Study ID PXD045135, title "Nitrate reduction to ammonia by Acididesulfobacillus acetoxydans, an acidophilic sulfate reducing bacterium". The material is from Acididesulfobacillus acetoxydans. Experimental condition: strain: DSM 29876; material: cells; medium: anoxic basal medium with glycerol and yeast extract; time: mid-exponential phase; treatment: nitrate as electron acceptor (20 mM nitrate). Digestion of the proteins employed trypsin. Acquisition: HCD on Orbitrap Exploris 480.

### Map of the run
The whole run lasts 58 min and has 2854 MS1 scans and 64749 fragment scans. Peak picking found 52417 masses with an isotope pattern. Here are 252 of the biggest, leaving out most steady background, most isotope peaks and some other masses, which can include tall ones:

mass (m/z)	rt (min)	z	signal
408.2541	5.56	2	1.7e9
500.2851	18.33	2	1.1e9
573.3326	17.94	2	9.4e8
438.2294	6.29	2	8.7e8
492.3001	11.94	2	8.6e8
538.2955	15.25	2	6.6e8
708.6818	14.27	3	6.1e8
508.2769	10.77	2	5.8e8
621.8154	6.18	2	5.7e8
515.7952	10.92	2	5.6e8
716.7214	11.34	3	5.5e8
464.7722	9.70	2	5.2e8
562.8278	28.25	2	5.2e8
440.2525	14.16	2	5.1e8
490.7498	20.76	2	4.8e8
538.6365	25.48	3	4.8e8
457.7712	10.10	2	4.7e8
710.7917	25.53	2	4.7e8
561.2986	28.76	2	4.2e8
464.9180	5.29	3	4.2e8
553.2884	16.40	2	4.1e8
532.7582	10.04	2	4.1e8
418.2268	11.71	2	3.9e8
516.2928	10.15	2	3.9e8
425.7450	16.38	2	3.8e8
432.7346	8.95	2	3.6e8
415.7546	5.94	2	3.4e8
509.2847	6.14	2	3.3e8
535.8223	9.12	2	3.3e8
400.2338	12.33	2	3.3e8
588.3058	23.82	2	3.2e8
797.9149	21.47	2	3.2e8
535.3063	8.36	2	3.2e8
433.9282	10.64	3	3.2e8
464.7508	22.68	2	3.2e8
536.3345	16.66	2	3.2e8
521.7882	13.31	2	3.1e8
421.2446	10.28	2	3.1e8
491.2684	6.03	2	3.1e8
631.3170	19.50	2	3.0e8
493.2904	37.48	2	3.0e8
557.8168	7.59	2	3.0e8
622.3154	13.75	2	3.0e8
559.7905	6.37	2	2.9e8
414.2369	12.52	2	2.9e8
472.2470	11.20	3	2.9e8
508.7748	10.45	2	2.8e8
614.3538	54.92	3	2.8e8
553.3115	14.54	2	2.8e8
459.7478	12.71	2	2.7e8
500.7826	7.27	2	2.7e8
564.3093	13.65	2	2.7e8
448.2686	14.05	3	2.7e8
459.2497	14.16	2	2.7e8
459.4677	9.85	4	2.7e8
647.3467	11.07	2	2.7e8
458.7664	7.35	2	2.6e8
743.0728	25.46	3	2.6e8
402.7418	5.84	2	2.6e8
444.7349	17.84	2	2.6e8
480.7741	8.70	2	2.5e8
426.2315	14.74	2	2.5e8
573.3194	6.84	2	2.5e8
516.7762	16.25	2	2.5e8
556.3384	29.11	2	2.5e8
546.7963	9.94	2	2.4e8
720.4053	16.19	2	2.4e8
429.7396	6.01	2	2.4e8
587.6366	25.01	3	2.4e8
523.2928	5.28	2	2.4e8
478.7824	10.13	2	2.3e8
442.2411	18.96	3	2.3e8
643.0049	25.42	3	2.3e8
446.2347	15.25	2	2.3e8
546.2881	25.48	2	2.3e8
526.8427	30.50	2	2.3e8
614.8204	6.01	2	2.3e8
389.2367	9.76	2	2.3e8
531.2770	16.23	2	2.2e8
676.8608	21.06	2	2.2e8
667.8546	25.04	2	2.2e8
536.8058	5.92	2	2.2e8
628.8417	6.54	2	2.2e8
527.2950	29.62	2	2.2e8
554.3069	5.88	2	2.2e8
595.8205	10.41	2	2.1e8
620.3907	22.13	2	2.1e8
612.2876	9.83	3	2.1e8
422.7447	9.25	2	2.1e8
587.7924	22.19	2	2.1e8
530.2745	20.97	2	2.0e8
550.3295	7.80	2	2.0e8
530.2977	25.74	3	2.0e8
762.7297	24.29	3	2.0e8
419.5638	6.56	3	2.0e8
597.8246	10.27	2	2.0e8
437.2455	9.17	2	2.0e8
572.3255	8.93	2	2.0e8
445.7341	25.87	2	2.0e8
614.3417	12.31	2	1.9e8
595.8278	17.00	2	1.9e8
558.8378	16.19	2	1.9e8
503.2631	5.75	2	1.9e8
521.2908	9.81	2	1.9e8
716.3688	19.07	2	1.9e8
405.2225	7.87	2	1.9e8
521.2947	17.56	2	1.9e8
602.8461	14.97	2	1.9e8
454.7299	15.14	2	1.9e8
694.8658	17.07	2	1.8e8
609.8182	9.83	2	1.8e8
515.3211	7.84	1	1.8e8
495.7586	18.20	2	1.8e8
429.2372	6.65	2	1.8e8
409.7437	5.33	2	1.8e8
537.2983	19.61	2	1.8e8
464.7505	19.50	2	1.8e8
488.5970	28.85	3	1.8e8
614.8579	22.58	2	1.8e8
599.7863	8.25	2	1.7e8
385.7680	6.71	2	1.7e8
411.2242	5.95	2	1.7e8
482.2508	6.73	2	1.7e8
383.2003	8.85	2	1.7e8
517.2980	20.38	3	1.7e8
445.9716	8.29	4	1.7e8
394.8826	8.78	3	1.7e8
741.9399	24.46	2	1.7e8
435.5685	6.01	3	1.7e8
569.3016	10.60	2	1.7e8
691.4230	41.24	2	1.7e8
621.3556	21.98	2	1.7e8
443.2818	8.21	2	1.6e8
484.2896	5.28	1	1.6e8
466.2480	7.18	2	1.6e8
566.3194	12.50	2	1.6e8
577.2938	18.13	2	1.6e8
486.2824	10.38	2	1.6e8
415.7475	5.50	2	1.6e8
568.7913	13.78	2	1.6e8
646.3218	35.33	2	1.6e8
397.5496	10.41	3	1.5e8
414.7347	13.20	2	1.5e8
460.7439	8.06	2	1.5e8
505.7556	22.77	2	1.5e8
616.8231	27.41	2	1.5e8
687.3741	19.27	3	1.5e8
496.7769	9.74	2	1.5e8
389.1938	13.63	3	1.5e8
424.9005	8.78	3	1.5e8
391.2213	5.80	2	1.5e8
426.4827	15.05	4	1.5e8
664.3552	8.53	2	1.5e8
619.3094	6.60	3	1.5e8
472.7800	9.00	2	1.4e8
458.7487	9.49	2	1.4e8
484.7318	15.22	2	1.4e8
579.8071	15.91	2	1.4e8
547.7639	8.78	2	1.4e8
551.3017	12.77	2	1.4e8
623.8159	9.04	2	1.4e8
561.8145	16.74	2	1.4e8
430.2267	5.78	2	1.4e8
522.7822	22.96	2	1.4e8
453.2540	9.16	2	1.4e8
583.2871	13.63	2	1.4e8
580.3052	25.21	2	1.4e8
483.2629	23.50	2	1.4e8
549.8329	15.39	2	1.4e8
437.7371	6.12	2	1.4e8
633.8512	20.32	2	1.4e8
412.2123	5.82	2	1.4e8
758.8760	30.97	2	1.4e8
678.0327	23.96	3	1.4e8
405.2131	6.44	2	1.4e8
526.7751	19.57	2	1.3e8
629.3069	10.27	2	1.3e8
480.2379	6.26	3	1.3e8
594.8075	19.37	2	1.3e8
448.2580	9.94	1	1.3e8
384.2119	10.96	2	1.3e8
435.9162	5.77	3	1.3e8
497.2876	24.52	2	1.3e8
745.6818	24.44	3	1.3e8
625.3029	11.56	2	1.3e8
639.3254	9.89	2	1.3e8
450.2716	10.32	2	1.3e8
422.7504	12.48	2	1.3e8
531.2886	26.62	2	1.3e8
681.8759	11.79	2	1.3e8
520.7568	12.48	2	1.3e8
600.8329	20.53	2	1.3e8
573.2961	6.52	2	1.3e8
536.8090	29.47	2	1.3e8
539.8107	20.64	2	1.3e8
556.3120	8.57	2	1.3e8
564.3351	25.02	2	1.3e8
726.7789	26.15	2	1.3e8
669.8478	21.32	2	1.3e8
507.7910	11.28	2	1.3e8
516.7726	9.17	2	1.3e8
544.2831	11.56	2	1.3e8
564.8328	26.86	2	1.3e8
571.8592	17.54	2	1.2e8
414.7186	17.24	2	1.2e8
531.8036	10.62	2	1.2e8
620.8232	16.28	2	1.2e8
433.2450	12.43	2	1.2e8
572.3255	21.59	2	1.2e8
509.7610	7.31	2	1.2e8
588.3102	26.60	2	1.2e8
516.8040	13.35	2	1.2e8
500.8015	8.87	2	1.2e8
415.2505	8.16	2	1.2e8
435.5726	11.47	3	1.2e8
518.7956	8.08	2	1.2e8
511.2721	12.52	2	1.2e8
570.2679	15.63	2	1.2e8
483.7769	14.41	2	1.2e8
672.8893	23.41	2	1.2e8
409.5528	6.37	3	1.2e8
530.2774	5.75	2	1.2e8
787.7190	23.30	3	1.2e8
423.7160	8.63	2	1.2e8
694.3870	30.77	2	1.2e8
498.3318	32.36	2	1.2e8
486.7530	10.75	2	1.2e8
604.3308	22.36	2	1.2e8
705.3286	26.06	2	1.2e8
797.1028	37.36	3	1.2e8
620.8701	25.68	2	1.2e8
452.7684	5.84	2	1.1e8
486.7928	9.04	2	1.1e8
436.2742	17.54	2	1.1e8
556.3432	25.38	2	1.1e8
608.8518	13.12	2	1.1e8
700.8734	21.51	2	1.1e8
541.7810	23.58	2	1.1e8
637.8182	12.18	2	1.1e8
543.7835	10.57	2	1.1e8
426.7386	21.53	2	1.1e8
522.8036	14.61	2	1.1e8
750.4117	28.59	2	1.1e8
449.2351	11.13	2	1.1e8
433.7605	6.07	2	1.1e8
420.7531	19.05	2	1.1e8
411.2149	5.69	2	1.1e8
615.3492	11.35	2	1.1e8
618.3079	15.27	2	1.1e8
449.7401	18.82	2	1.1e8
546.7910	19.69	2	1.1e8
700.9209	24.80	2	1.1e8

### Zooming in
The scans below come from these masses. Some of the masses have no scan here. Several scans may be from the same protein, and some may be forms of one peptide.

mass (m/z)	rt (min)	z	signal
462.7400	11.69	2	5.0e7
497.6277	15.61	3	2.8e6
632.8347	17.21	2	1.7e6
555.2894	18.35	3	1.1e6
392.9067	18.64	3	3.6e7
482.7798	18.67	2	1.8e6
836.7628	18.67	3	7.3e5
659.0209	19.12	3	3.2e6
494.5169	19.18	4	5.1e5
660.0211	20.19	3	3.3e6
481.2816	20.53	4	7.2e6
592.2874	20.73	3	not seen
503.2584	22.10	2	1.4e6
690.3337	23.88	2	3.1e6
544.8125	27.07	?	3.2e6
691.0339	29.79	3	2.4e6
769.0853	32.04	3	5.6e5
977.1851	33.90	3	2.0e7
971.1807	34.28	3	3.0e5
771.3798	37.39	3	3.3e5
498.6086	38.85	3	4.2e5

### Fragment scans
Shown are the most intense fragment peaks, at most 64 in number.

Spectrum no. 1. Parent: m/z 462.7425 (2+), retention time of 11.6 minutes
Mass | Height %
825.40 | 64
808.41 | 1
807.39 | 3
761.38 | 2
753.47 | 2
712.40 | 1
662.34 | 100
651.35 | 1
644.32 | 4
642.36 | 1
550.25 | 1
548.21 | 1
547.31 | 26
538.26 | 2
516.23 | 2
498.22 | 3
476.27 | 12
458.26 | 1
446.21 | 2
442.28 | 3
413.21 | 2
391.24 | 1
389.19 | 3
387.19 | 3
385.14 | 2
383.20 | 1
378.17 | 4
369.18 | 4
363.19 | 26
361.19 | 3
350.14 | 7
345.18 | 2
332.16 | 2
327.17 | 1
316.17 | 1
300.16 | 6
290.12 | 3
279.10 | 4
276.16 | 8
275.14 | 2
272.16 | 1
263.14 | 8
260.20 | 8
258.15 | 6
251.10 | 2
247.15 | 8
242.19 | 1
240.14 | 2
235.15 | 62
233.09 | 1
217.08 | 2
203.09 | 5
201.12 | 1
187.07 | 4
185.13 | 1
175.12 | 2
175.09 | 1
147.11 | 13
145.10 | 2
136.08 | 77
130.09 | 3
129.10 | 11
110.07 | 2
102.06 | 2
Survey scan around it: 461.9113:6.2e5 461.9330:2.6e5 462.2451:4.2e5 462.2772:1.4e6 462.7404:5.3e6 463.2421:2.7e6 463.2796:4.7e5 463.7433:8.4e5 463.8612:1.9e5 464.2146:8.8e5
Ion assignments: 662.34 y6; 136.08 immonium Y; 825.40 y7; 235.15 a2; 363.19 y3; 547.31 y5; 147.11 y1; 476.27 y4; 129.10 y1-H2O; 263.14 b2; 276.16 y2; 350.14 internal-YDA; 300.16 internal-DAL; 258.15 y2-H2O; 187.07 internal-DA; 279.10 internal-YD; 644.32 y6-H2O; 378.17 b3; 130.09 y1-NH3; 387.19 internal-DALS; 807.39 y7-H2O; 345.18 y3-H2O; 217.08 internal-SE; 102.06 immonium E; 413.21 y7^2+; 251.10 internal-YD-CO; 201.12 internal-LS; 272.16 internal-ALS; 185.13 internal-AL; 458.26 y4-H2O
Putative peptide: VYDALSEK
Confidence: secure
Source protein: L-glutamate gamma-semialdehyde dehydrogenase (DEACI_1914, A0A8S0X513)

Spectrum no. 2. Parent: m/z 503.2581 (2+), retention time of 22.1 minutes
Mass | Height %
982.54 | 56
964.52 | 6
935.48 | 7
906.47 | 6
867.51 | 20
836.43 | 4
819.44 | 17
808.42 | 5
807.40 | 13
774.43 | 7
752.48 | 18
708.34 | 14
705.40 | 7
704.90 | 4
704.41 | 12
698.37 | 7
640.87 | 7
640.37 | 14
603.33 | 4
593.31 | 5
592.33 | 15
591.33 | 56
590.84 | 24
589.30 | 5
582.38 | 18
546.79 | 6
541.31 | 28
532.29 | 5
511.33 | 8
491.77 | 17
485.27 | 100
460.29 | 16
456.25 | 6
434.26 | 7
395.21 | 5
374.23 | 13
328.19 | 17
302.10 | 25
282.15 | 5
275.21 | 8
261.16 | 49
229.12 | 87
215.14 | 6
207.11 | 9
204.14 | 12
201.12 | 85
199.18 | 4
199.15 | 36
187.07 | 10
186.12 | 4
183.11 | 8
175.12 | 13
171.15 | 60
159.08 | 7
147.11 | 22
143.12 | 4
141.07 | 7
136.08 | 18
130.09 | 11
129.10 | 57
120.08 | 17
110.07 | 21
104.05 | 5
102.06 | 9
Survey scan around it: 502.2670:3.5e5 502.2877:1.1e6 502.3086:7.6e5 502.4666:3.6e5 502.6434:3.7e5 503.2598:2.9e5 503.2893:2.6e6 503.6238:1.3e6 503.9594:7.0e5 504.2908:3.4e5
Ion assignments: 591.33 y5; 302.10 b3; 819.44 y7; 460.29 y4; 175.12 y1; 704.41 y6; 187.07 b2; 159.08 a2; 104.05 immonium M
Putative peptide: ADDIMTAIR
Confidence: probable
Source protein: Amidohydrolase (DEACI_0623, A0A8S0WMQ7)
Probably co-isolated: VEVVVDDGIAHVKK/3 at m/z 503.29, with 147.11 y1; 229.12 b2; 275.21 y2; 328.19 b3; 511.33 y4; 582.38 y5; 752.48 y7; 867.51 y8; 982.54 y9

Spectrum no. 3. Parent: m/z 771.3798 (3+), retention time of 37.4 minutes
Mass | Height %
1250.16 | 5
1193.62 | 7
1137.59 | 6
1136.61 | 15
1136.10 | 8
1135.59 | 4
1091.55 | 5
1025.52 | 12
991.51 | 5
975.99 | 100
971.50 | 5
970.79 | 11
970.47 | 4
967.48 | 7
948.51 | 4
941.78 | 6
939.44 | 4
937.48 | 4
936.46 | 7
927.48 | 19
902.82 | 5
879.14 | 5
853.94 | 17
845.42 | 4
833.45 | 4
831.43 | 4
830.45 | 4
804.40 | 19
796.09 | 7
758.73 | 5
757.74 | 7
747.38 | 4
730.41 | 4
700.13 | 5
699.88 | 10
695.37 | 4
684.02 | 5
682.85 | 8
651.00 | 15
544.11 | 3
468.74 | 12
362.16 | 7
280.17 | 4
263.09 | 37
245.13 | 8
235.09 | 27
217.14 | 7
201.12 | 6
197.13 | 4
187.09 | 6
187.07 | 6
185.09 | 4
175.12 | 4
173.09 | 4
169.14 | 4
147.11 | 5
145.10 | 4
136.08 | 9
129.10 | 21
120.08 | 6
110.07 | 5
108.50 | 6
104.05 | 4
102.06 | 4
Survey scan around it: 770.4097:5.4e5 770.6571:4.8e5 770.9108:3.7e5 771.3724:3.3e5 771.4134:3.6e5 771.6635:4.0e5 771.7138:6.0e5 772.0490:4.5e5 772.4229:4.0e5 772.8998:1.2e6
Ion assignments: 975.99 y16^2+; 263.09 b2; 235.09 a2; 804.40 y13^2+; 927.48 y15^2+; 853.94 y14^2+; 651.00 y16^3+; 1025.52 y17^2+; 468.74 y7^2+; 682.85 y11^2+; 245.13 internal-PF; 217.14 internal-PF-CO; 362.16 b3; 936.46 y7; 967.48 y16-NH3^2+; 120.08 immonium F; 684.02 y17^3+; 169.14 internal-VP-CO; 102.06 immonium E; 104.05 immonium M; 845.42 y14-NH3^2+; 831.43 b14-H2O^2+; 747.38 y12^2+; 197.13 internal-VP; 175.12 y1
Putative peptide: MMVPFVNETLVDFRQESNR
Confidence: secure
Source protein: L-glutamate gamma-semialdehyde dehydrogenase (DEACI_1914, A0A8S0X513)

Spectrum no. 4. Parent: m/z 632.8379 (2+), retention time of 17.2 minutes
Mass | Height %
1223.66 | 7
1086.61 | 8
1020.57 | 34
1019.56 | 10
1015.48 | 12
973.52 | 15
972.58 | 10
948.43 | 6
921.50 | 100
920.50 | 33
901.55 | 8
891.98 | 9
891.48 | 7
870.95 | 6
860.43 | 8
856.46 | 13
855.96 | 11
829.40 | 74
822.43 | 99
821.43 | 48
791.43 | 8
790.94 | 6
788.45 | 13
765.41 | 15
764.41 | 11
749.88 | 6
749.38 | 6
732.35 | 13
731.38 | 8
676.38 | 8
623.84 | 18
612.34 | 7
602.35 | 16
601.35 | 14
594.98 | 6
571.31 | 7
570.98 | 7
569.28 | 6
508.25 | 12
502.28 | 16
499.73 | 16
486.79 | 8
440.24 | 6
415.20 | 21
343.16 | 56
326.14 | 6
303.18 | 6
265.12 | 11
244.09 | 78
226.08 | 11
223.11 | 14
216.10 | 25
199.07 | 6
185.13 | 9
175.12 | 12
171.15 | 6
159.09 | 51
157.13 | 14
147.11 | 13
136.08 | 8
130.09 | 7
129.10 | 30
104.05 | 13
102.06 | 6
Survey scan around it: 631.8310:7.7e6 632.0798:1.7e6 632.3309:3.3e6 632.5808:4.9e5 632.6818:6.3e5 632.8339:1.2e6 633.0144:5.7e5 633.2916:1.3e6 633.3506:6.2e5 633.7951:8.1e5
Ion assignments: 921.50 y9 M+1; 822.43 y8 M+1; 244.09 b2; 343.16 b3; 821.43 y8; 920.50 y9; 216.10 a2; 502.28 y5; 602.35 y6 M+1; 765.41 y7 M+1; 601.35 y6; 175.12 y1; 764.41 y7; 226.08 b2-H2O; 136.08 immonium Y; 326.14 b3-NH3; 303.18 y3; 102.06 immonium E
Putative peptide: NEVVGYVAQAGR at M+2
Confidence: secure
Source protein: L-glutamate gamma-semialdehyde dehydrogenase (DEACI_1914, A0A8S0X513)

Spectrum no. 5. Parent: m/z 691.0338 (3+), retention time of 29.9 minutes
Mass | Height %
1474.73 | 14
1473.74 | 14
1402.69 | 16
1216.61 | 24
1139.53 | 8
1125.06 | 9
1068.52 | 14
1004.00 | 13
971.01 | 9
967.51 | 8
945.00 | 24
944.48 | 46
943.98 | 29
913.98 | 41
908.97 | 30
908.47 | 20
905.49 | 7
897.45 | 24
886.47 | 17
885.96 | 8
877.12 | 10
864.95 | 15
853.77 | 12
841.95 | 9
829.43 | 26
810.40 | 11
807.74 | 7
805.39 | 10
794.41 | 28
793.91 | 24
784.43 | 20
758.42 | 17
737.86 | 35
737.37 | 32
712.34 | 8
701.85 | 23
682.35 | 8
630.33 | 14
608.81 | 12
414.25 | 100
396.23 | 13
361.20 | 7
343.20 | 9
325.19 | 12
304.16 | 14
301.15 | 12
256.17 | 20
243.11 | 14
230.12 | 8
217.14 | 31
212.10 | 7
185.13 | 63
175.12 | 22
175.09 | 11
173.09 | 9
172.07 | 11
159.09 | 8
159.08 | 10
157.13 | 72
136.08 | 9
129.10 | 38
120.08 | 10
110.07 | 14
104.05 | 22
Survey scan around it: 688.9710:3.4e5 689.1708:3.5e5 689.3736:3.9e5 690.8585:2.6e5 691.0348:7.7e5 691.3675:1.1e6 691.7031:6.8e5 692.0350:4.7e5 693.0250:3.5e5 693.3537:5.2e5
Ion assignments: 414.25 y4; 157.13 a2; 185.13 b2; 944.48 y18^2+ M+1; 737.37 y13^2+; 908.97 y17^2+ M+1; 943.98 y18^2+; 794.41 y14^2+ M+1; 829.43 b16^2+; 1216.61 y11; 793.91 y14^2+; 701.85 y12^2+; 175.12 y1; 256.17 b3; 908.47 y17^2+; 758.42 y7; 886.47 y8; 1402.69 y12; 864.95 y16^2+; 630.33 y6; 1474.73 y13 M+1; 1473.74 y13; 396.23 b5-H2O; 608.81 y11^2+; 325.19 b4-H2O; 301.15 internal-ASAA; 159.08 internal-AS; 343.20 b4; 230.12 internal-ASA; 159.09 immonium W; 212.10 internal-ASA-H2O
Putative peptide: ALASAALAWGSWQKTDPAAR
Confidence: secure
Source protein: L-glutamate gamma-semialdehyde dehydrogenase (DEACI_1914, A0A8S0X513)

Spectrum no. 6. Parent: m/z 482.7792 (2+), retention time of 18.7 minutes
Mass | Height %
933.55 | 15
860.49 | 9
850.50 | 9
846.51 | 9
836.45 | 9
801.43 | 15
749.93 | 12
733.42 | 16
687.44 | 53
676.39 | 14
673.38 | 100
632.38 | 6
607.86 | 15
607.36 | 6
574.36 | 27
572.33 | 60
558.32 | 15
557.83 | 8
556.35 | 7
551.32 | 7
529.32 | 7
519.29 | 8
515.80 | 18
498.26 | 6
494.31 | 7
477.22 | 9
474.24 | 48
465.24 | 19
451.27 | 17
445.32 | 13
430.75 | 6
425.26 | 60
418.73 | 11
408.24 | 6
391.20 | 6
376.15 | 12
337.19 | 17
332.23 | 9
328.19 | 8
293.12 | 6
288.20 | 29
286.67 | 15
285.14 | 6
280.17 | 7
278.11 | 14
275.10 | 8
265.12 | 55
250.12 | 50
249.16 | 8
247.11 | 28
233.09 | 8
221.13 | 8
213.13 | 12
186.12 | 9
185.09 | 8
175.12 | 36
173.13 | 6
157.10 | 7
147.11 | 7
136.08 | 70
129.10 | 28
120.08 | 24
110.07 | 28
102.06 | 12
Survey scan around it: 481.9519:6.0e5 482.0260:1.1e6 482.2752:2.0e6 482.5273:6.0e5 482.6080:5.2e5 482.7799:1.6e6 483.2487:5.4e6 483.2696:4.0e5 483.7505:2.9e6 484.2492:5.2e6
Ion assignments: 136.08 immonium Y; 687.44 y6; 250.12 a2; 129.10 y1-H2O; 574.36 y5; 278.11 b2; 445.32 y4; 102.06 immonium E; 850.50 y7; 332.23 y3; 147.11 y1; 556.35 y5-H2O; 391.20 b3
Putative peptide: NYIEIGKK
Confidence: secure
Source protein: L-glutamate gamma-semialdehyde dehydrogenase (DEACI_1914, A0A8S0X513)

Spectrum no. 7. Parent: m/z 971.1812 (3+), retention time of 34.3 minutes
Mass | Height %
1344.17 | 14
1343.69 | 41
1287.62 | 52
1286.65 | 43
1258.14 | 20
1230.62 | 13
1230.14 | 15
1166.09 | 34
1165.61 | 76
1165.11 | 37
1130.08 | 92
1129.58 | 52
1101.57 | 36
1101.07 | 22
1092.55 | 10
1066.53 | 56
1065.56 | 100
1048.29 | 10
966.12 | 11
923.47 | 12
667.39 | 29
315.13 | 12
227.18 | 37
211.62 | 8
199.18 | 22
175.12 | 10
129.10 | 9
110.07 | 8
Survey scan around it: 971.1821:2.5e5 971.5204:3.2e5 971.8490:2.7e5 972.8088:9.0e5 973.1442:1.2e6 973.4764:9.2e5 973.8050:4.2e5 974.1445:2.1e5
Ion assignments: 1130.08 y21^2+ M+1; 1165.61 y11-NH3; 1129.58 y21^2+; 1286.65 y25^2+; 227.18 b2; 1165.11 y22^2+; 1101.57 y20^2+ M+1; 667.39 y6; 1101.07 y20^2+; 199.18 a2; 1258.14 y24^2+; 315.13 internal-GGEA; 1092.55 y20-NH3^2+; 175.12 y1
Putative peptide: LLLGGEAGAPDGYYVRPT[Dehydrated]IFGDVPPQAR
Confidence: outside chance
Other contenders: LLLGGEAGAPDGYYVRPTIFGD[Dehydrated]VPPQAR (outside chance); LLLGGEAGAPD[Dehydrated]GYYVRPTIFGDVPPQAR (outside chance)
The doubt is over which residue is modified.
Source protein: L-glutamate gamma-semialdehyde dehydrogenase (DEACI_1914, A0A8S0X513), if the peptide is right

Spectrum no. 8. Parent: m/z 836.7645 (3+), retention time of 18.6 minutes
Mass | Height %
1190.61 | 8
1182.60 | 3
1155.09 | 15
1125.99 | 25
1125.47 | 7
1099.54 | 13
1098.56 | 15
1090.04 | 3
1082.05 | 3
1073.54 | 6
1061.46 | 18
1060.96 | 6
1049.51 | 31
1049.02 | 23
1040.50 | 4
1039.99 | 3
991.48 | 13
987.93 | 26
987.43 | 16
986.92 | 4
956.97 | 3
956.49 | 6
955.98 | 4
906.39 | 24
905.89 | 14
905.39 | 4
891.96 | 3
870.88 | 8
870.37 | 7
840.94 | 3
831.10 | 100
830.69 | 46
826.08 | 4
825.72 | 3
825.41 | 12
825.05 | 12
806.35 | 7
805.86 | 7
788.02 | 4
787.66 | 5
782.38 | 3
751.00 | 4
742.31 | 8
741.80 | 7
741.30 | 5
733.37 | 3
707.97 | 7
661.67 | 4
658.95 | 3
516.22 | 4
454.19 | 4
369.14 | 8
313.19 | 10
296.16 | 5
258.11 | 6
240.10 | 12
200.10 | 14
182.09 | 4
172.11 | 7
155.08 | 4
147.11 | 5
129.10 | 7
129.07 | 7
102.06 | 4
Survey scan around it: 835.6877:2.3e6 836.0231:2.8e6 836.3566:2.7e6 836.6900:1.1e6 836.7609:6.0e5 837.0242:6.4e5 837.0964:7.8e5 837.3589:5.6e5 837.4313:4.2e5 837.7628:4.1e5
Ion assignments: 831.10 prec-NH3^3+; 1049.02 y18^2+; 1098.56 y19^2+; 1155.09 y20^2+; 200.10 b2; 991.48 b9; 313.19 b3; 1190.61 y21^2+; 129.10 y1-H2O; 172.11 a2; 956.49 y16^2+ M+1; 147.11 y1; 296.16 b3-NH3; 955.98 y16^2+; 1040.50 y18-NH3^2+; 102.06 immonium E; 182.09 b2-H2O; 840.94 y14^2+; 1090.04 y19-NH3^2+
Putative peptide: QALVDAETYREKLEQGKSDAEK
Confidence: probable
Source protein: Amidohydrolase (DEACI_0623, A0A8S0WMQ7)

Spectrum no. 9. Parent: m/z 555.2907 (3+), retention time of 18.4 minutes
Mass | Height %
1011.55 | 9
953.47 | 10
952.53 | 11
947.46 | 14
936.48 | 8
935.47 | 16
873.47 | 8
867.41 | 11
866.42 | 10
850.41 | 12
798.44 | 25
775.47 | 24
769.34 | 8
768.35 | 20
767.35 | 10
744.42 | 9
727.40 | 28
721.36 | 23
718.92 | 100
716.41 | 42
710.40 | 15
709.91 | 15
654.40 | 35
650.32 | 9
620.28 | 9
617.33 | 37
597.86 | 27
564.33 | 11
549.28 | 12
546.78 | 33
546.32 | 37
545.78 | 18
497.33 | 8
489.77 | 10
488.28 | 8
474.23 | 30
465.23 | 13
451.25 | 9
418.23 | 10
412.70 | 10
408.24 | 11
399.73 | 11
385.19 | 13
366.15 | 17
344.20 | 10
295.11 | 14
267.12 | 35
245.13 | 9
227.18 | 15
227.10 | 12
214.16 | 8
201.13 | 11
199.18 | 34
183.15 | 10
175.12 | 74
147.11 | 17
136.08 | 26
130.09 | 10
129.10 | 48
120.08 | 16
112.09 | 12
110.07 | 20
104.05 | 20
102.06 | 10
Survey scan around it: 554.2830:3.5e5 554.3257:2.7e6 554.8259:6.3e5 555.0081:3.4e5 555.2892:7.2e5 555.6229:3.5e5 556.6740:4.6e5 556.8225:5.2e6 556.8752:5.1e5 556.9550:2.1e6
Ion assignments: 129.10 y1-H2O; 716.41 b6; 617.33 b5; 474.23 y9^2+; 136.08 immonium Y; 721.36 y7; 104.05 immonium M; 147.11 y1; 947.46 y9; 465.23 y9-H2O^2+; 850.41 y8; 549.28 y5; 130.09 y1-NH3; 418.23 y4; 102.06 immonium E; 650.32 y6; 488.28 b4
Putative peptide: KPVYEVPEATMAAEK at M+1
Confidence: probable
Source protein: UvrABC system protein B (uvrB, A0A8S0XAC8)

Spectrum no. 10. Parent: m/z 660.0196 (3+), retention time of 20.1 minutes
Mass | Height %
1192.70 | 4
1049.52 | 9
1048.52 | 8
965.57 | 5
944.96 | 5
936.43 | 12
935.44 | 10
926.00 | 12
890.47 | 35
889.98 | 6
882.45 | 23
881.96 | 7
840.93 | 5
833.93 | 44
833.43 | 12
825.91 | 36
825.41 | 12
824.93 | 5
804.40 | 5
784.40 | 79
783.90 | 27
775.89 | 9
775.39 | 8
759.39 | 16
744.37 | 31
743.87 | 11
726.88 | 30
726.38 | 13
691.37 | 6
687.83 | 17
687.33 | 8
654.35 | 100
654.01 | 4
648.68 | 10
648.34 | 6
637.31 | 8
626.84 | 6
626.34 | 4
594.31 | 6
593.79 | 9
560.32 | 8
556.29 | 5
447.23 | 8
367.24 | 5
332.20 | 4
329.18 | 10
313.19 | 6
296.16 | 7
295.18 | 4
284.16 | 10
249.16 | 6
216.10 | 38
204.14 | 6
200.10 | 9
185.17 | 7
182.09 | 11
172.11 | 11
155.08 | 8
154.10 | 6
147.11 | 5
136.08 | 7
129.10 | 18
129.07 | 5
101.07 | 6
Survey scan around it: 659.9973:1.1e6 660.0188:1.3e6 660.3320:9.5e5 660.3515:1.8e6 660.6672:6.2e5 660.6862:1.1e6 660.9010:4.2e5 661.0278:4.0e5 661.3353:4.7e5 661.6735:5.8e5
Relative to scan 8, the neutral mass is about 530.23 Da lighter. Recurring here: that scan's b2, b3 and y1. Shifted by that mass, divided by the ion's charge: scan 8's y18^2+ to 783.90 (y13^2+ here), y19^2+ to 833.43 (y14^2+ here), y20^2+ to 889.98 (y15^2+ here).
Ion assignments: 654.35 prec-NH3^3+; 783.90 y13^2+; 129.10 y1-H2O; 726.38 y12^2+; 833.43 y14^2+; 172.11 a2; 182.09 b2-H2O; 775.89 y13-NH3^2+ M+1; 200.10 b2; 775.39 y13-NH3^2+; 296.16 b3-NH3; 136.08 immonium Y; 204.14 y2; 313.19 b3; 101.07 a1; 889.98 y15^2+; 147.11 y1; 654.01 prec-H2O^3+; 332.20 y3; 626.34 y10^2+; 295.18 b3-H2O
Putative peptide: QALVDAETYREKLEQGK
Confidence: secure
Source protein: Amidohydrolase (DEACI_0623, A0A8S0WMQ7)
Probably co-isolated: TNLYLTSHLMEDKQER/3 at m/z 660.00, with 216.10 b2; 329.18 b3; 560.32 y4; 804.40 y6; 1048.52 y8

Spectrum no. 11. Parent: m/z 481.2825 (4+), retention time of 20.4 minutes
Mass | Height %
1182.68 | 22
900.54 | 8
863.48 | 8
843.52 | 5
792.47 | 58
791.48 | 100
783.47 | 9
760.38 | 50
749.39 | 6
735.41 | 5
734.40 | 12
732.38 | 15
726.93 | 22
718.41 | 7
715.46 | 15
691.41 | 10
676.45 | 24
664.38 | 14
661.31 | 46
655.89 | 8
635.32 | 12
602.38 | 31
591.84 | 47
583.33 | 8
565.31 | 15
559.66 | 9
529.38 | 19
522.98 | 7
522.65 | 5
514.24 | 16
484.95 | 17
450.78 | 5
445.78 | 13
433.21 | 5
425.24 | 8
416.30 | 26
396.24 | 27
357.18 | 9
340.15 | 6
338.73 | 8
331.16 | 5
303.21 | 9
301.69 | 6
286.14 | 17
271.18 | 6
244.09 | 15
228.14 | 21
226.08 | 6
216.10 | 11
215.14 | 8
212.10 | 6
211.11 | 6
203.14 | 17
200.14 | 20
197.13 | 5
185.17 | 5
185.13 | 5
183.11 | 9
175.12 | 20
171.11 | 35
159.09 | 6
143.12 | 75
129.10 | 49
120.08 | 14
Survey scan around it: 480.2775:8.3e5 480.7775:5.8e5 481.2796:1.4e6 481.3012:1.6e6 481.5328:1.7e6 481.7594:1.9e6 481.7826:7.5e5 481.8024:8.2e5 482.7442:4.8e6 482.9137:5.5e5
Ion assignments: 591.84 y10^2+; 602.38 y4; 416.30 y3; 726.93 y13^2+; 1182.68 y10; 228.14 b2; 200.14 a2; 175.12 y1; 484.95 y13^3+; 715.46 y5; 691.41 y12^2+; 357.18 b3; 783.47 y14^2+; 303.21 y2; 900.54 y7; 583.33 b16^3+; 655.89 y11^2+; 522.98 y14^3+ M+1; 718.41 y13-NH3^2+; 340.15 b3-NH3; 159.09 immonium W; 211.11 b2-NH3; 271.18 internal-AAK; 301.69 y4^2+; 843.52 y6; 450.78 y7^2+; 522.65 y14^3+
Putative peptide: INELAAKPNAGQIWLKR
Confidence: secure
Source protein: L-glutamate gamma-semialdehyde dehydrogenase (DEACI_1914, A0A8S0X513)
Probably co-isolated: AVDFLLKR/2 at m/z 481.30, with 171.11 b2; 286.14 b3; 433.21 b4; 529.38 y4; 676.45 y5; 791.48 y6

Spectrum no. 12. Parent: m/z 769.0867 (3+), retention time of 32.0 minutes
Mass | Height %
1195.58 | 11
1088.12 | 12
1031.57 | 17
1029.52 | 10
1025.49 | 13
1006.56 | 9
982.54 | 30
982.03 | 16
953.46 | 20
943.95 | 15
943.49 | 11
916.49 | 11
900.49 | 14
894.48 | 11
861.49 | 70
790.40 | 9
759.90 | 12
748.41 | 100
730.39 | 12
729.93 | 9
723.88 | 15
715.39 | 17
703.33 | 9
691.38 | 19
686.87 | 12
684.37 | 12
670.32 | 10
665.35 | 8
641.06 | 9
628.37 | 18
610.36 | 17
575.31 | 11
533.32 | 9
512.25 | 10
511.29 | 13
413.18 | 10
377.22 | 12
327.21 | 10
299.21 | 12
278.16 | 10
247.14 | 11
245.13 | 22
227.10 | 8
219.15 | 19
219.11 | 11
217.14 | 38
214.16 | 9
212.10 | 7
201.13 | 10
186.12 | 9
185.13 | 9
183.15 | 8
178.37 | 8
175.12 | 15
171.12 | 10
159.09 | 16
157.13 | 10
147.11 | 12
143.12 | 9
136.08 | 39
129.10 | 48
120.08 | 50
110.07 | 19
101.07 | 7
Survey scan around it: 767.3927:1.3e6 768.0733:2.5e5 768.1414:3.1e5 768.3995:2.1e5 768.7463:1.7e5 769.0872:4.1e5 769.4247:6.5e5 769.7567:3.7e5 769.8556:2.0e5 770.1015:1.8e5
Ion assignments: 748.41 y8; 861.49 y9; 120.08 immonium F; 129.10 y1-H2O; 691.38 y7; 628.37 b7; 610.36 b7-H2O; 511.29 b6-H2O; 299.21 a4; 377.22 y3; 147.11 y1; 730.39 y8-H2O; 686.87 y15^2+; 171.12 b2; 278.16 y2; 512.25 internal-PGSGNV; 327.21 b4; 533.32 y5; 143.12 a2; 212.10 internal-GPG
Putative peptide: LGGVTTVFTGPGSGNVIGGTGVVMK
Confidence: probable
Source protein: Amidohydrolase (DEACI_0623, A0A8S0WMQ7)

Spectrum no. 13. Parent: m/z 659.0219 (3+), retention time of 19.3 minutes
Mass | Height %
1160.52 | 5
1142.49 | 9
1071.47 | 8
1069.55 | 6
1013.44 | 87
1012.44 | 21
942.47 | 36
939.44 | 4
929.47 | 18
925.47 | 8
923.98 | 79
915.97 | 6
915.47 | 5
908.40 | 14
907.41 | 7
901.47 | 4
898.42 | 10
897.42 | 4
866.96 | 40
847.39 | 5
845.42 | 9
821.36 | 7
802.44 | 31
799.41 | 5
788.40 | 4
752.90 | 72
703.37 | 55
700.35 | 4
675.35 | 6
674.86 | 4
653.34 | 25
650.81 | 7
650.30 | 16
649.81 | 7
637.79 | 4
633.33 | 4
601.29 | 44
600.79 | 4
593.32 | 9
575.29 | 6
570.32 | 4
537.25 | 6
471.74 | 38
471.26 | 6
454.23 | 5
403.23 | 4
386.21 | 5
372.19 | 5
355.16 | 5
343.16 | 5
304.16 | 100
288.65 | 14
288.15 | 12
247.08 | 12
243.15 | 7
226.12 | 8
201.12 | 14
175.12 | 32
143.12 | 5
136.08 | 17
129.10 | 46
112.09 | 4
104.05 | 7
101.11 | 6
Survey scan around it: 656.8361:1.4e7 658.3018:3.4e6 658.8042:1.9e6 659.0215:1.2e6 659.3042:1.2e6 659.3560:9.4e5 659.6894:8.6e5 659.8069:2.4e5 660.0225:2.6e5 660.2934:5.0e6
Ion assignments: 304.16 y2; 923.98 y17^2+; 752.90 y14^2+; 703.37 y13^2+; 866.96 y16^2+; 175.12 y1; 802.44 y15^2+; 653.34 prec-NH3^3+; 136.08 immonium Y; 593.32 y11^2+; 226.12 b2-NH3; 243.15 b2; 1069.55 y10-NH3; 471.26 b4; 915.97 y17-NH3^2+ M+1; 101.11 a1; 372.19 b3; 343.16 internal-NEV; 355.16 b3-NH3; 915.47 y17-NH3^2+; 799.41 y7-NH3; 454.23 b4-NH3; 112.09 immonium R-NH3; 403.23 y3; 570.32 b5; 674.86 y12^2+
Putative peptide: KNEVVGYVAQAGRAEVER
Confidence: secure
Source protein: L-glutamate gamma-semialdehyde dehydrogenase (DEACI_1914, A0A8S0X513)

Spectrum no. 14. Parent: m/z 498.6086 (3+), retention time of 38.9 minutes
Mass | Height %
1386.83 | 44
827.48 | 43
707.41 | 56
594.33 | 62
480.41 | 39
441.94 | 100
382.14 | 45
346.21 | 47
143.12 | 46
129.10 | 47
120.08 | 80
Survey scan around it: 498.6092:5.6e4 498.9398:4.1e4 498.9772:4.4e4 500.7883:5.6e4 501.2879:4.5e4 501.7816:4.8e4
Ion assignments: 120.08 immonium F; 594.33 y5; 707.41 y6; 129.10 y1-H2O; 346.21 y3
Putative peptide: AGGPDYLLLFTQAK
Confidence: uncertain
Source protein: L-glutamate gamma-semialdehyde dehydrogenase (DEACI_1914, A0A8S0X513), if the peptide is right

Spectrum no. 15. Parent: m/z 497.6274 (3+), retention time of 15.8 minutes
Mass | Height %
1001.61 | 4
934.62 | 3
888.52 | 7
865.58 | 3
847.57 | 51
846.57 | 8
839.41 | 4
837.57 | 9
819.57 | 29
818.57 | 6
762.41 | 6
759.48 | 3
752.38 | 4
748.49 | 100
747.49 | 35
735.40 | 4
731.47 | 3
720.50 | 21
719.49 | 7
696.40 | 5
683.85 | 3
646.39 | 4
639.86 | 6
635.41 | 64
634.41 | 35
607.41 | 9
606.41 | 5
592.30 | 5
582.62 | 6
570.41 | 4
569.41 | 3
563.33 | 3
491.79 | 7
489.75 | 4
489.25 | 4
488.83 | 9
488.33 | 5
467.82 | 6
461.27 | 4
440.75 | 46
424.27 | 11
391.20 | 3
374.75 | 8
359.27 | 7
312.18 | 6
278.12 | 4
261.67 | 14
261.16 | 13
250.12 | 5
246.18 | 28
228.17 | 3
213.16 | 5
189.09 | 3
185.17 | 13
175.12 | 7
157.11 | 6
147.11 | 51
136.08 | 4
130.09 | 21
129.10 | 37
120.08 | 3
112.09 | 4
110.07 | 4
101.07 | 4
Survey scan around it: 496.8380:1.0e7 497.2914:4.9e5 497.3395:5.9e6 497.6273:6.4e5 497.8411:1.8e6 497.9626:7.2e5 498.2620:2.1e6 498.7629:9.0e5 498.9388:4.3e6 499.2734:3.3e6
Ion assignments: 147.11 y1; 129.10 y1-H2O; 130.09 y1-NH3; 185.17 a2; 888.52 y8; 639.86 y11^2+; 696.40 y12^2+; 213.16 b2; 646.39 y6; 136.08 immonium Y; 461.27 y4; 1001.61 y9; 759.48 y7
Putative peptide: VLNYIEIGKKEGK
Confidence: secure
Source protein: L-glutamate gamma-semialdehyde dehydrogenase (DEACI_1914, A0A8S0X513)
Probably co-isolated: RPAVPILVK/2 at m/z 496.84, with 246.18 y2; 359.27 y3; 424.27 b4; 569.41 y5; 634.41 b6; 747.49 b7

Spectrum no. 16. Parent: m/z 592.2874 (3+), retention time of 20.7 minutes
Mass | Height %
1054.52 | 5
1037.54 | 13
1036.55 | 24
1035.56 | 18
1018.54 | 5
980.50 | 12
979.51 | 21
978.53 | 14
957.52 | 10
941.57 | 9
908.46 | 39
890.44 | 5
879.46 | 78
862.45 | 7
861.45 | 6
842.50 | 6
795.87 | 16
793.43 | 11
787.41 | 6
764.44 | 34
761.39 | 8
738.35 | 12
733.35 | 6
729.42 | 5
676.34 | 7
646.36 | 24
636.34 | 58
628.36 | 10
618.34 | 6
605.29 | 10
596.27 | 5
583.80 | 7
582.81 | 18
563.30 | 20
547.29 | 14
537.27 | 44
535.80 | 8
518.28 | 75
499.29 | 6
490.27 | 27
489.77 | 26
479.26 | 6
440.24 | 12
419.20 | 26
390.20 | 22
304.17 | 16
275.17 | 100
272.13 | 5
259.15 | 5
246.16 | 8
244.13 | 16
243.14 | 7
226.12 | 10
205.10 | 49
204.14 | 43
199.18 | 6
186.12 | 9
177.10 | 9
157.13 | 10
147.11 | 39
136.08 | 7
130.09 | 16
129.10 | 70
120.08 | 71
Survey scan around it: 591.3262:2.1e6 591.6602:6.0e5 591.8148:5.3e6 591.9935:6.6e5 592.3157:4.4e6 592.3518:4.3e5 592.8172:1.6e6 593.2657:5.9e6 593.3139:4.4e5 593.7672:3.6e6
Ion assignments: 120.08 immonium F; 795.87 y14^2+; 738.35 y13^2+; 157.13 a2; 246.16 y2; 596.27 y10^2+; 259.15 y4^2+
Putative peptide: AIDGINPEDEGFRDAR
Confidence: probable
Source protein: Amidohydrolase (DEACI_0623, A0A8S0WMQ7)
Probably co-isolated: FGVDKVFDAGK/2 at m/z 591.81, with 147.11 y1; 204.14 y2; 205.10 b2; 275.17 y3; 304.17 b3; 390.20 y4; 419.20 b4; 537.27 y5; 547.29 b5; 636.34 y6; 646.36 b6; 764.44 y7; 793.43 b7; 879.46 y8; 908.46 b8; 978.53 y9; 1035.56 y10

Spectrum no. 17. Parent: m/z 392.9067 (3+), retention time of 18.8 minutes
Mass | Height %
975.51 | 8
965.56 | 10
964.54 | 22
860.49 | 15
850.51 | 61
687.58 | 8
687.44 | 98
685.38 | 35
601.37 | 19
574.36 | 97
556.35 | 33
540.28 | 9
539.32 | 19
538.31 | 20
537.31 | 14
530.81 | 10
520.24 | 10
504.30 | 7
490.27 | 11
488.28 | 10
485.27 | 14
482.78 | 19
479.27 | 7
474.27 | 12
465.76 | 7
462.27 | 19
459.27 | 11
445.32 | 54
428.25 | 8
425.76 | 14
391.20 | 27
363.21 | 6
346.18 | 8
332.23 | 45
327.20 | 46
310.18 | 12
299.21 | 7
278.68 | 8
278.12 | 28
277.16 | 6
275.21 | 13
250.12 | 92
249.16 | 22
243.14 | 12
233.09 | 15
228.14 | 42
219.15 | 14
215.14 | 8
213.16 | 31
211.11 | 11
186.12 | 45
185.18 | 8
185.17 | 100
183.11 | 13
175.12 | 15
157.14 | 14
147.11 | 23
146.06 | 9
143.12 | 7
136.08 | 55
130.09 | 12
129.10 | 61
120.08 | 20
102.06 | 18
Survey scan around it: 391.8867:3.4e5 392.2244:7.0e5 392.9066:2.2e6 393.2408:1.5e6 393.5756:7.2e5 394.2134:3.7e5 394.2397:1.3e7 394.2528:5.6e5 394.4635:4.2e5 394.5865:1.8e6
Against scan 6, the neutral mass is about 212.15 Da heavier. The peaks in common include that scan's y1, y3, y4, y5, y6 and y7. Shifted by that mass: that scan's b2 to 490.27 (b4 here).
Ion assignments: 185.17 a2; 687.44 y6; 574.36 y5; 250.12 internal-NY-CO; 850.51 y7; 129.10 y1-H2O; 136.08 immonium Y; 445.32 y4; 327.20 b3; 186.12 internal-GK; 332.23 y3; 228.14 internal-LN; 556.35 y5-H2O; 213.16 b2; 278.12 internal-NY; 391.20 internal-LNY; 147.11 y1; 964.54 y8; 249.16 internal-YI-CO; 539.32 y9^2+; 482.78 y8^2+; 462.27 a4; 102.06 immonium E; 425.76 y7^2+; 275.21 y2; 474.27 y8-NH3^2+; 130.09 y1-NH3; 243.14 internal-IE; 310.18 b3-NH3; 490.27 b4; 520.24 internal-NYIE; 530.81 y9-NH3^2+; 428.25 internal-EIGK; 215.14 internal-IE-CO; 278.68 y5-H2O^2+; 299.21 a3; 277.16 internal-YI
Putative peptide: VLNYIEIGKK
Confidence: secure
Source protein: L-glutamate gamma-semialdehyde dehydrogenase (DEACI_1914, A0A8S0X513)

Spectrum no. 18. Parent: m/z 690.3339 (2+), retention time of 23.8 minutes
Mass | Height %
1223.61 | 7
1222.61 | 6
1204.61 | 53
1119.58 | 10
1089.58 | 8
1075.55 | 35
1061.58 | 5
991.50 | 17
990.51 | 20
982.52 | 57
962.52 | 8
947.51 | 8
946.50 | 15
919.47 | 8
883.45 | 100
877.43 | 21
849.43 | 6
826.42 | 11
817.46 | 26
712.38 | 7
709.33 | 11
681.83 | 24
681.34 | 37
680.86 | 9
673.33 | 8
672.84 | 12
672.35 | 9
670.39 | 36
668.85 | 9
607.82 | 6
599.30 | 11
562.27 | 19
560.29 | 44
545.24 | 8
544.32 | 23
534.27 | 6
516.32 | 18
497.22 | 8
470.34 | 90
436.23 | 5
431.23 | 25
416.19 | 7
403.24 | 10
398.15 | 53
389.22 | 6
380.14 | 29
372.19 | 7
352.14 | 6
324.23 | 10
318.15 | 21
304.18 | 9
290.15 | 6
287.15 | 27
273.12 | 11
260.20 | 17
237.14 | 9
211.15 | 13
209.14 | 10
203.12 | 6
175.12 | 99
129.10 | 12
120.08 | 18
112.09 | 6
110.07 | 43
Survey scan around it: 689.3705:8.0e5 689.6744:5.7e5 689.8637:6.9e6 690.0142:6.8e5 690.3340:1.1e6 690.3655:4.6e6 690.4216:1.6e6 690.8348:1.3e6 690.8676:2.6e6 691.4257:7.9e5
Ion assignments: 883.45 y7; 175.12 y1; 982.52 y8; 398.15 b3; 560.29 y9^2+; 110.07 immonium H; 681.34 prec-H2O^2+; 380.14 b3-H2O; 681.83 prec-NH3^2+; 120.08 immonium F; 826.42 y6; 599.30 y4; 209.14 internal-HV-CO; 1119.58 y9; 237.14 internal-HV; 497.22 b4; 712.38 y5; 112.09 immonium R-NH3; 436.23 y3
Putative peptide: EMHVGNLYFNR
Confidence: secure
Source protein: L-glutamate gamma-semialdehyde dehydrogenase (DEACI_1914, A0A8S0X513)
Probably co-isolated: FREEFPAIVDR/2 at m/z 689.86, with 290.15 y2; 304.18 b2; 389.22 y3; 562.27 b4; 670.39 y6; 709.33 b5; 817.46 y7; 877.43 b7; 990.51 b8; 1075.55 y9; 1089.58 b9; 1204.61 b10

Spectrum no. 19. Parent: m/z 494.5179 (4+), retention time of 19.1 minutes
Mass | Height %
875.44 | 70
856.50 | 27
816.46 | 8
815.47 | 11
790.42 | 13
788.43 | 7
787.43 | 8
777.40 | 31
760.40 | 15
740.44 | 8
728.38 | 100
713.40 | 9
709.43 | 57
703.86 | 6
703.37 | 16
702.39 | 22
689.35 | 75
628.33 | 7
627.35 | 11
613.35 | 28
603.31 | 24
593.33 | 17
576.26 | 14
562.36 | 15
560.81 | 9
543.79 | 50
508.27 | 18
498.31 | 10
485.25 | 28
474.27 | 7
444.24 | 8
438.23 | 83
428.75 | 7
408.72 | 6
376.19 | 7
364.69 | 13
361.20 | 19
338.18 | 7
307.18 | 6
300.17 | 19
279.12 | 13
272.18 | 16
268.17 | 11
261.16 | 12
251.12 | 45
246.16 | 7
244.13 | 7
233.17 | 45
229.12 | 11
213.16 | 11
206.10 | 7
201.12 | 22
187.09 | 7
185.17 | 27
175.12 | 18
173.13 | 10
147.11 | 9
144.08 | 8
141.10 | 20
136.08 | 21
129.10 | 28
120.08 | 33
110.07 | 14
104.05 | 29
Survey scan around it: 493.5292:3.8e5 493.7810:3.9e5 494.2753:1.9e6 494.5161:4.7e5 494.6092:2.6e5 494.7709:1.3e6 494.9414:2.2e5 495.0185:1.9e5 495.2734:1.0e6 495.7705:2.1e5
Same neutral mass as scan 13, at another charge and at about the same time. The peaks in common include scan 13's y1, y11^2+ and y13^2+.
Ion assignments: 543.79 y10^2+; 603.31 y5; 136.08 immonium Y; 508.27 y9^2+; 175.12 y1; 593.33 y11^2+; 703.37 y13^2+; 790.42 b7; 627.35 b6; 713.40 b14-H2O^2+; 444.24 y8^2+; 408.72 y7^2+
Putative peptide: KNEVVGYVAQAGRAEVER
Confidence: secure
Source protein: L-glutamate gamma-semialdehyde dehydrogenase (DEACI_1914, A0A8S0X513)

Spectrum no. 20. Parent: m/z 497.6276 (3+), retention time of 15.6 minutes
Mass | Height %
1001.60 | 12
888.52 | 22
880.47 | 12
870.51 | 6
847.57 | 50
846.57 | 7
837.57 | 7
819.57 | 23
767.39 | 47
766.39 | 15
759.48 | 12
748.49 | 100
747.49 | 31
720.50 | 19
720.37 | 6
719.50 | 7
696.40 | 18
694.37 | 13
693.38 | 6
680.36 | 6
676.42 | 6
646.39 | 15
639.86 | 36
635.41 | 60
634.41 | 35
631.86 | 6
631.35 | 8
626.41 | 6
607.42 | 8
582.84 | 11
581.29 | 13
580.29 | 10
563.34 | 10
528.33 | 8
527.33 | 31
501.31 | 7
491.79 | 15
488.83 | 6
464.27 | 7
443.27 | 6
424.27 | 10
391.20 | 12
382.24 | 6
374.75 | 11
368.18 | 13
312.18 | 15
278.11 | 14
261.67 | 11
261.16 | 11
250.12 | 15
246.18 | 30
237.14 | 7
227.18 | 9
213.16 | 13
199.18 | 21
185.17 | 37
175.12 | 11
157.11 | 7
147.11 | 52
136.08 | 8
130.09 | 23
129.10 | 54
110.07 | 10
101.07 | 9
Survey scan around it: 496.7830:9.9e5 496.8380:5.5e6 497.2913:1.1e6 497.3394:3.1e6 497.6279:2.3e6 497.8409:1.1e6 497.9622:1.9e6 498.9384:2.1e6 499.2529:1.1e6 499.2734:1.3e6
Same precursor as scan 15 and at about the same time. Recurring here: that scan's b2, y1, y6, y7, y8, y9, y11^2+ and y12^2+.
Ion assignments: 129.10 y1-H2O; 147.11 y1; 185.17 a2; 639.86 y11^2+; 130.09 y1-NH3; 888.52 y8; 696.40 y12^2+; 646.39 y6; 213.16 b2; 1001.60 y9; 759.48 y7; 391.20 internal-LNY; 582.84 y10^2+; 631.35 y11-NH3^2+; 136.08 immonium Y; 501.31 y9^2+; 870.51 y8-H2O; 443.27 y4-H2O
Putative peptide: VLNYIEIGKKEGK
Confidence: secure
Source protein: L-glutamate gamma-semialdehyde dehydrogenase (DEACI_1914, A0A8S0X513)

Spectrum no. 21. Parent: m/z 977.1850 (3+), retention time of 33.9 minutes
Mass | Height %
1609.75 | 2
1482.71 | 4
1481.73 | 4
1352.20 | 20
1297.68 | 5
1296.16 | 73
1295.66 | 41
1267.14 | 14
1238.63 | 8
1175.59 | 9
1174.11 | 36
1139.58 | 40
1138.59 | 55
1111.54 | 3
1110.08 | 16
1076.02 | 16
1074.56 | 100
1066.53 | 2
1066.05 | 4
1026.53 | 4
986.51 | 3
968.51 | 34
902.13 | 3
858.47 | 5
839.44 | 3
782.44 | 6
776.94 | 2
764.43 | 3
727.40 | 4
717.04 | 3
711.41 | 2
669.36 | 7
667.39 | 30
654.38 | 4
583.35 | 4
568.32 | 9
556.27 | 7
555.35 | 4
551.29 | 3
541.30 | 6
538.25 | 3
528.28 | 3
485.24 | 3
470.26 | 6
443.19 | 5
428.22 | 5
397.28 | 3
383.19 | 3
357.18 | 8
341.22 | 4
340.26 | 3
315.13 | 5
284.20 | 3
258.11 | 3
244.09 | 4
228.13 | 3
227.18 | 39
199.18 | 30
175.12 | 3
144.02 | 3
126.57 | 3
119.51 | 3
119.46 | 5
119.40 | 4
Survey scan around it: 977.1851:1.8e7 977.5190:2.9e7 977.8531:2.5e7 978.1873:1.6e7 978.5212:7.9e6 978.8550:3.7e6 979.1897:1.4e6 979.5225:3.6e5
Ion assignments: 1074.56 b21^2+; 1296.16 y25^2+ M+1; 1138.59 y21^2+; 1295.66 y25^2+; 227.18 b2; 1174.11 y22^2+; 968.51 y17^2+; 667.39 y6; 199.18 a2; 1352.20 y26^2+; 1110.08 y20^2+; 1267.14 y24^2+; 568.32 y5; 1238.63 y23^2+; 357.18 internal-LGGE; 782.44 b9; 541.30 y10-H2O^2+; 858.47 y15^2+; 315.13 internal-GGEA; 583.35 b6; 244.09 internal-GGE; 654.38 b7; 555.35 a6; 727.40 y13^2+; 1066.05 b21-NH3^2+; 341.22 internal-LLGG; 340.26 b3; 551.29 y5-NH3; 228.13 internal-LGG; 175.12 y1; 764.43 b9-H2O; 986.51 y9; 839.44 y8; 258.11 internal-GEA; 284.20 internal-LLG; 397.28 b4; 711.41 b8; 776.94 y14^2+
Putative peptide: LLLGGEAGAPDGYYVRPTIFGDVPPQAR
Confidence: secure
Source protein: L-glutamate gamma-semialdehyde dehydrogenase (DEACI_1914, A0A8S0X513)

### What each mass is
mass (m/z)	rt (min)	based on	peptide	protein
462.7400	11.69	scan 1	VYDALSEK	L-glutamate gamma-semialdehyde dehydrogenase (A0A8S0X513)
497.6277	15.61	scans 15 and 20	VLNYIEIGKKEGK	L-glutamate gamma-semialdehyde dehydrogenase (A0A8S0X513)
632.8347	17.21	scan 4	NEVVGYVAQAGR at M+2	L-glutamate gamma-semialdehyde dehydrogenase (A0A8S0X513)
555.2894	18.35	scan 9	KPVYEVPEATMAAEK at M+1	uvrB
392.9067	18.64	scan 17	VLNYIEIGKK	L-glutamate gamma-semialdehyde dehydrogenase (A0A8S0X513)
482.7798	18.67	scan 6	NYIEIGKK	L-glutamate gamma-semialdehyde dehydrogenase (A0A8S0X513)
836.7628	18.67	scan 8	QALVDAETYREKLEQGKSDAEK	Amidohydrolase (A0A8S0WMQ7)
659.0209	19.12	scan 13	KNEVVGYVAQAGRAEVER	L-glutamate gamma-semialdehyde dehydrogenase (A0A8S0X513)
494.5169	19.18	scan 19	KNEVVGYVAQAGRAEVER	L-glutamate gamma-semialdehyde dehydrogenase (A0A8S0X513)
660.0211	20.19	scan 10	QALVDAETYREKLEQGK	Amidohydrolase (A0A8S0WMQ7)
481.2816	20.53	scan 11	INELAAKPNAGQIWLKR	L-glutamate gamma-semialdehyde dehydrogenase (A0A8S0X513)
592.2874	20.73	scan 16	AIDGINPEDEGFRDAR	Amidohydrolase (A0A8S0WMQ7)
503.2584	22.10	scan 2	ADDIMTAIR	Amidohydrolase (A0A8S0WMQ7)
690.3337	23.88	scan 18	EMHVGNLYFNR	L-glutamate gamma-semialdehyde dehydrogenase (A0A8S0X513)
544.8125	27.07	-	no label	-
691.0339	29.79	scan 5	ALASAALAWGSWQKTDPAAR	L-glutamate gamma-semialdehyde dehydrogenase (A0A8S0X513)
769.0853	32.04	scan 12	LGGVTTVFTGPGSGNVIGGTGVVMK	Amidohydrolase (A0A8S0WMQ7)
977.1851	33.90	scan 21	LLLGGEAGAPDGYYVRPTIFGDVPPQAR	L-glutamate gamma-semialdehyde dehydrogenase (A0A8S0X513)
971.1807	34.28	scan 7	LLLGGEAGAPDGYYVRPT[Dehydrated]IFGDVPPQAR (only a guess)	L-glutamate gamma-semialdehyde dehydrogenase (A0A8S0X513), if the peptide is right
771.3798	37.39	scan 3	MMVPFVNETLVDFRQESNR	L-glutamate gamma-semialdehyde dehydrogenase (A0A8S0X513)
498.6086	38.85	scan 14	AGGPDYLLLFTQAK (uncertain)	L-glutamate gamma-semialdehyde dehydrogenase (A0A8S0X513), if the peptide is right

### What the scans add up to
- Scans 1, 3, 4, 5, 6, 11, 13, 15, 17, 18, 19, 20 and 21: 11 peptides of L-glutamate gamma-semialdehyde dehydrogenase (DEACI_1914, A0A8S0X513). These scans cover residues 1-19, 60-97, 266-282, 332-339, 370-410 and 461-471 of its 514 residues. Scans 7 and 14 may belong here too.
- Scans 2, 8, 10, 12 and 16: 5 peptides of Amidohydrolase (DEACI_0623, A0A8S0WMQ7). These scans cover residues 96-136, 184-205 and 233-241 of its 399 residues.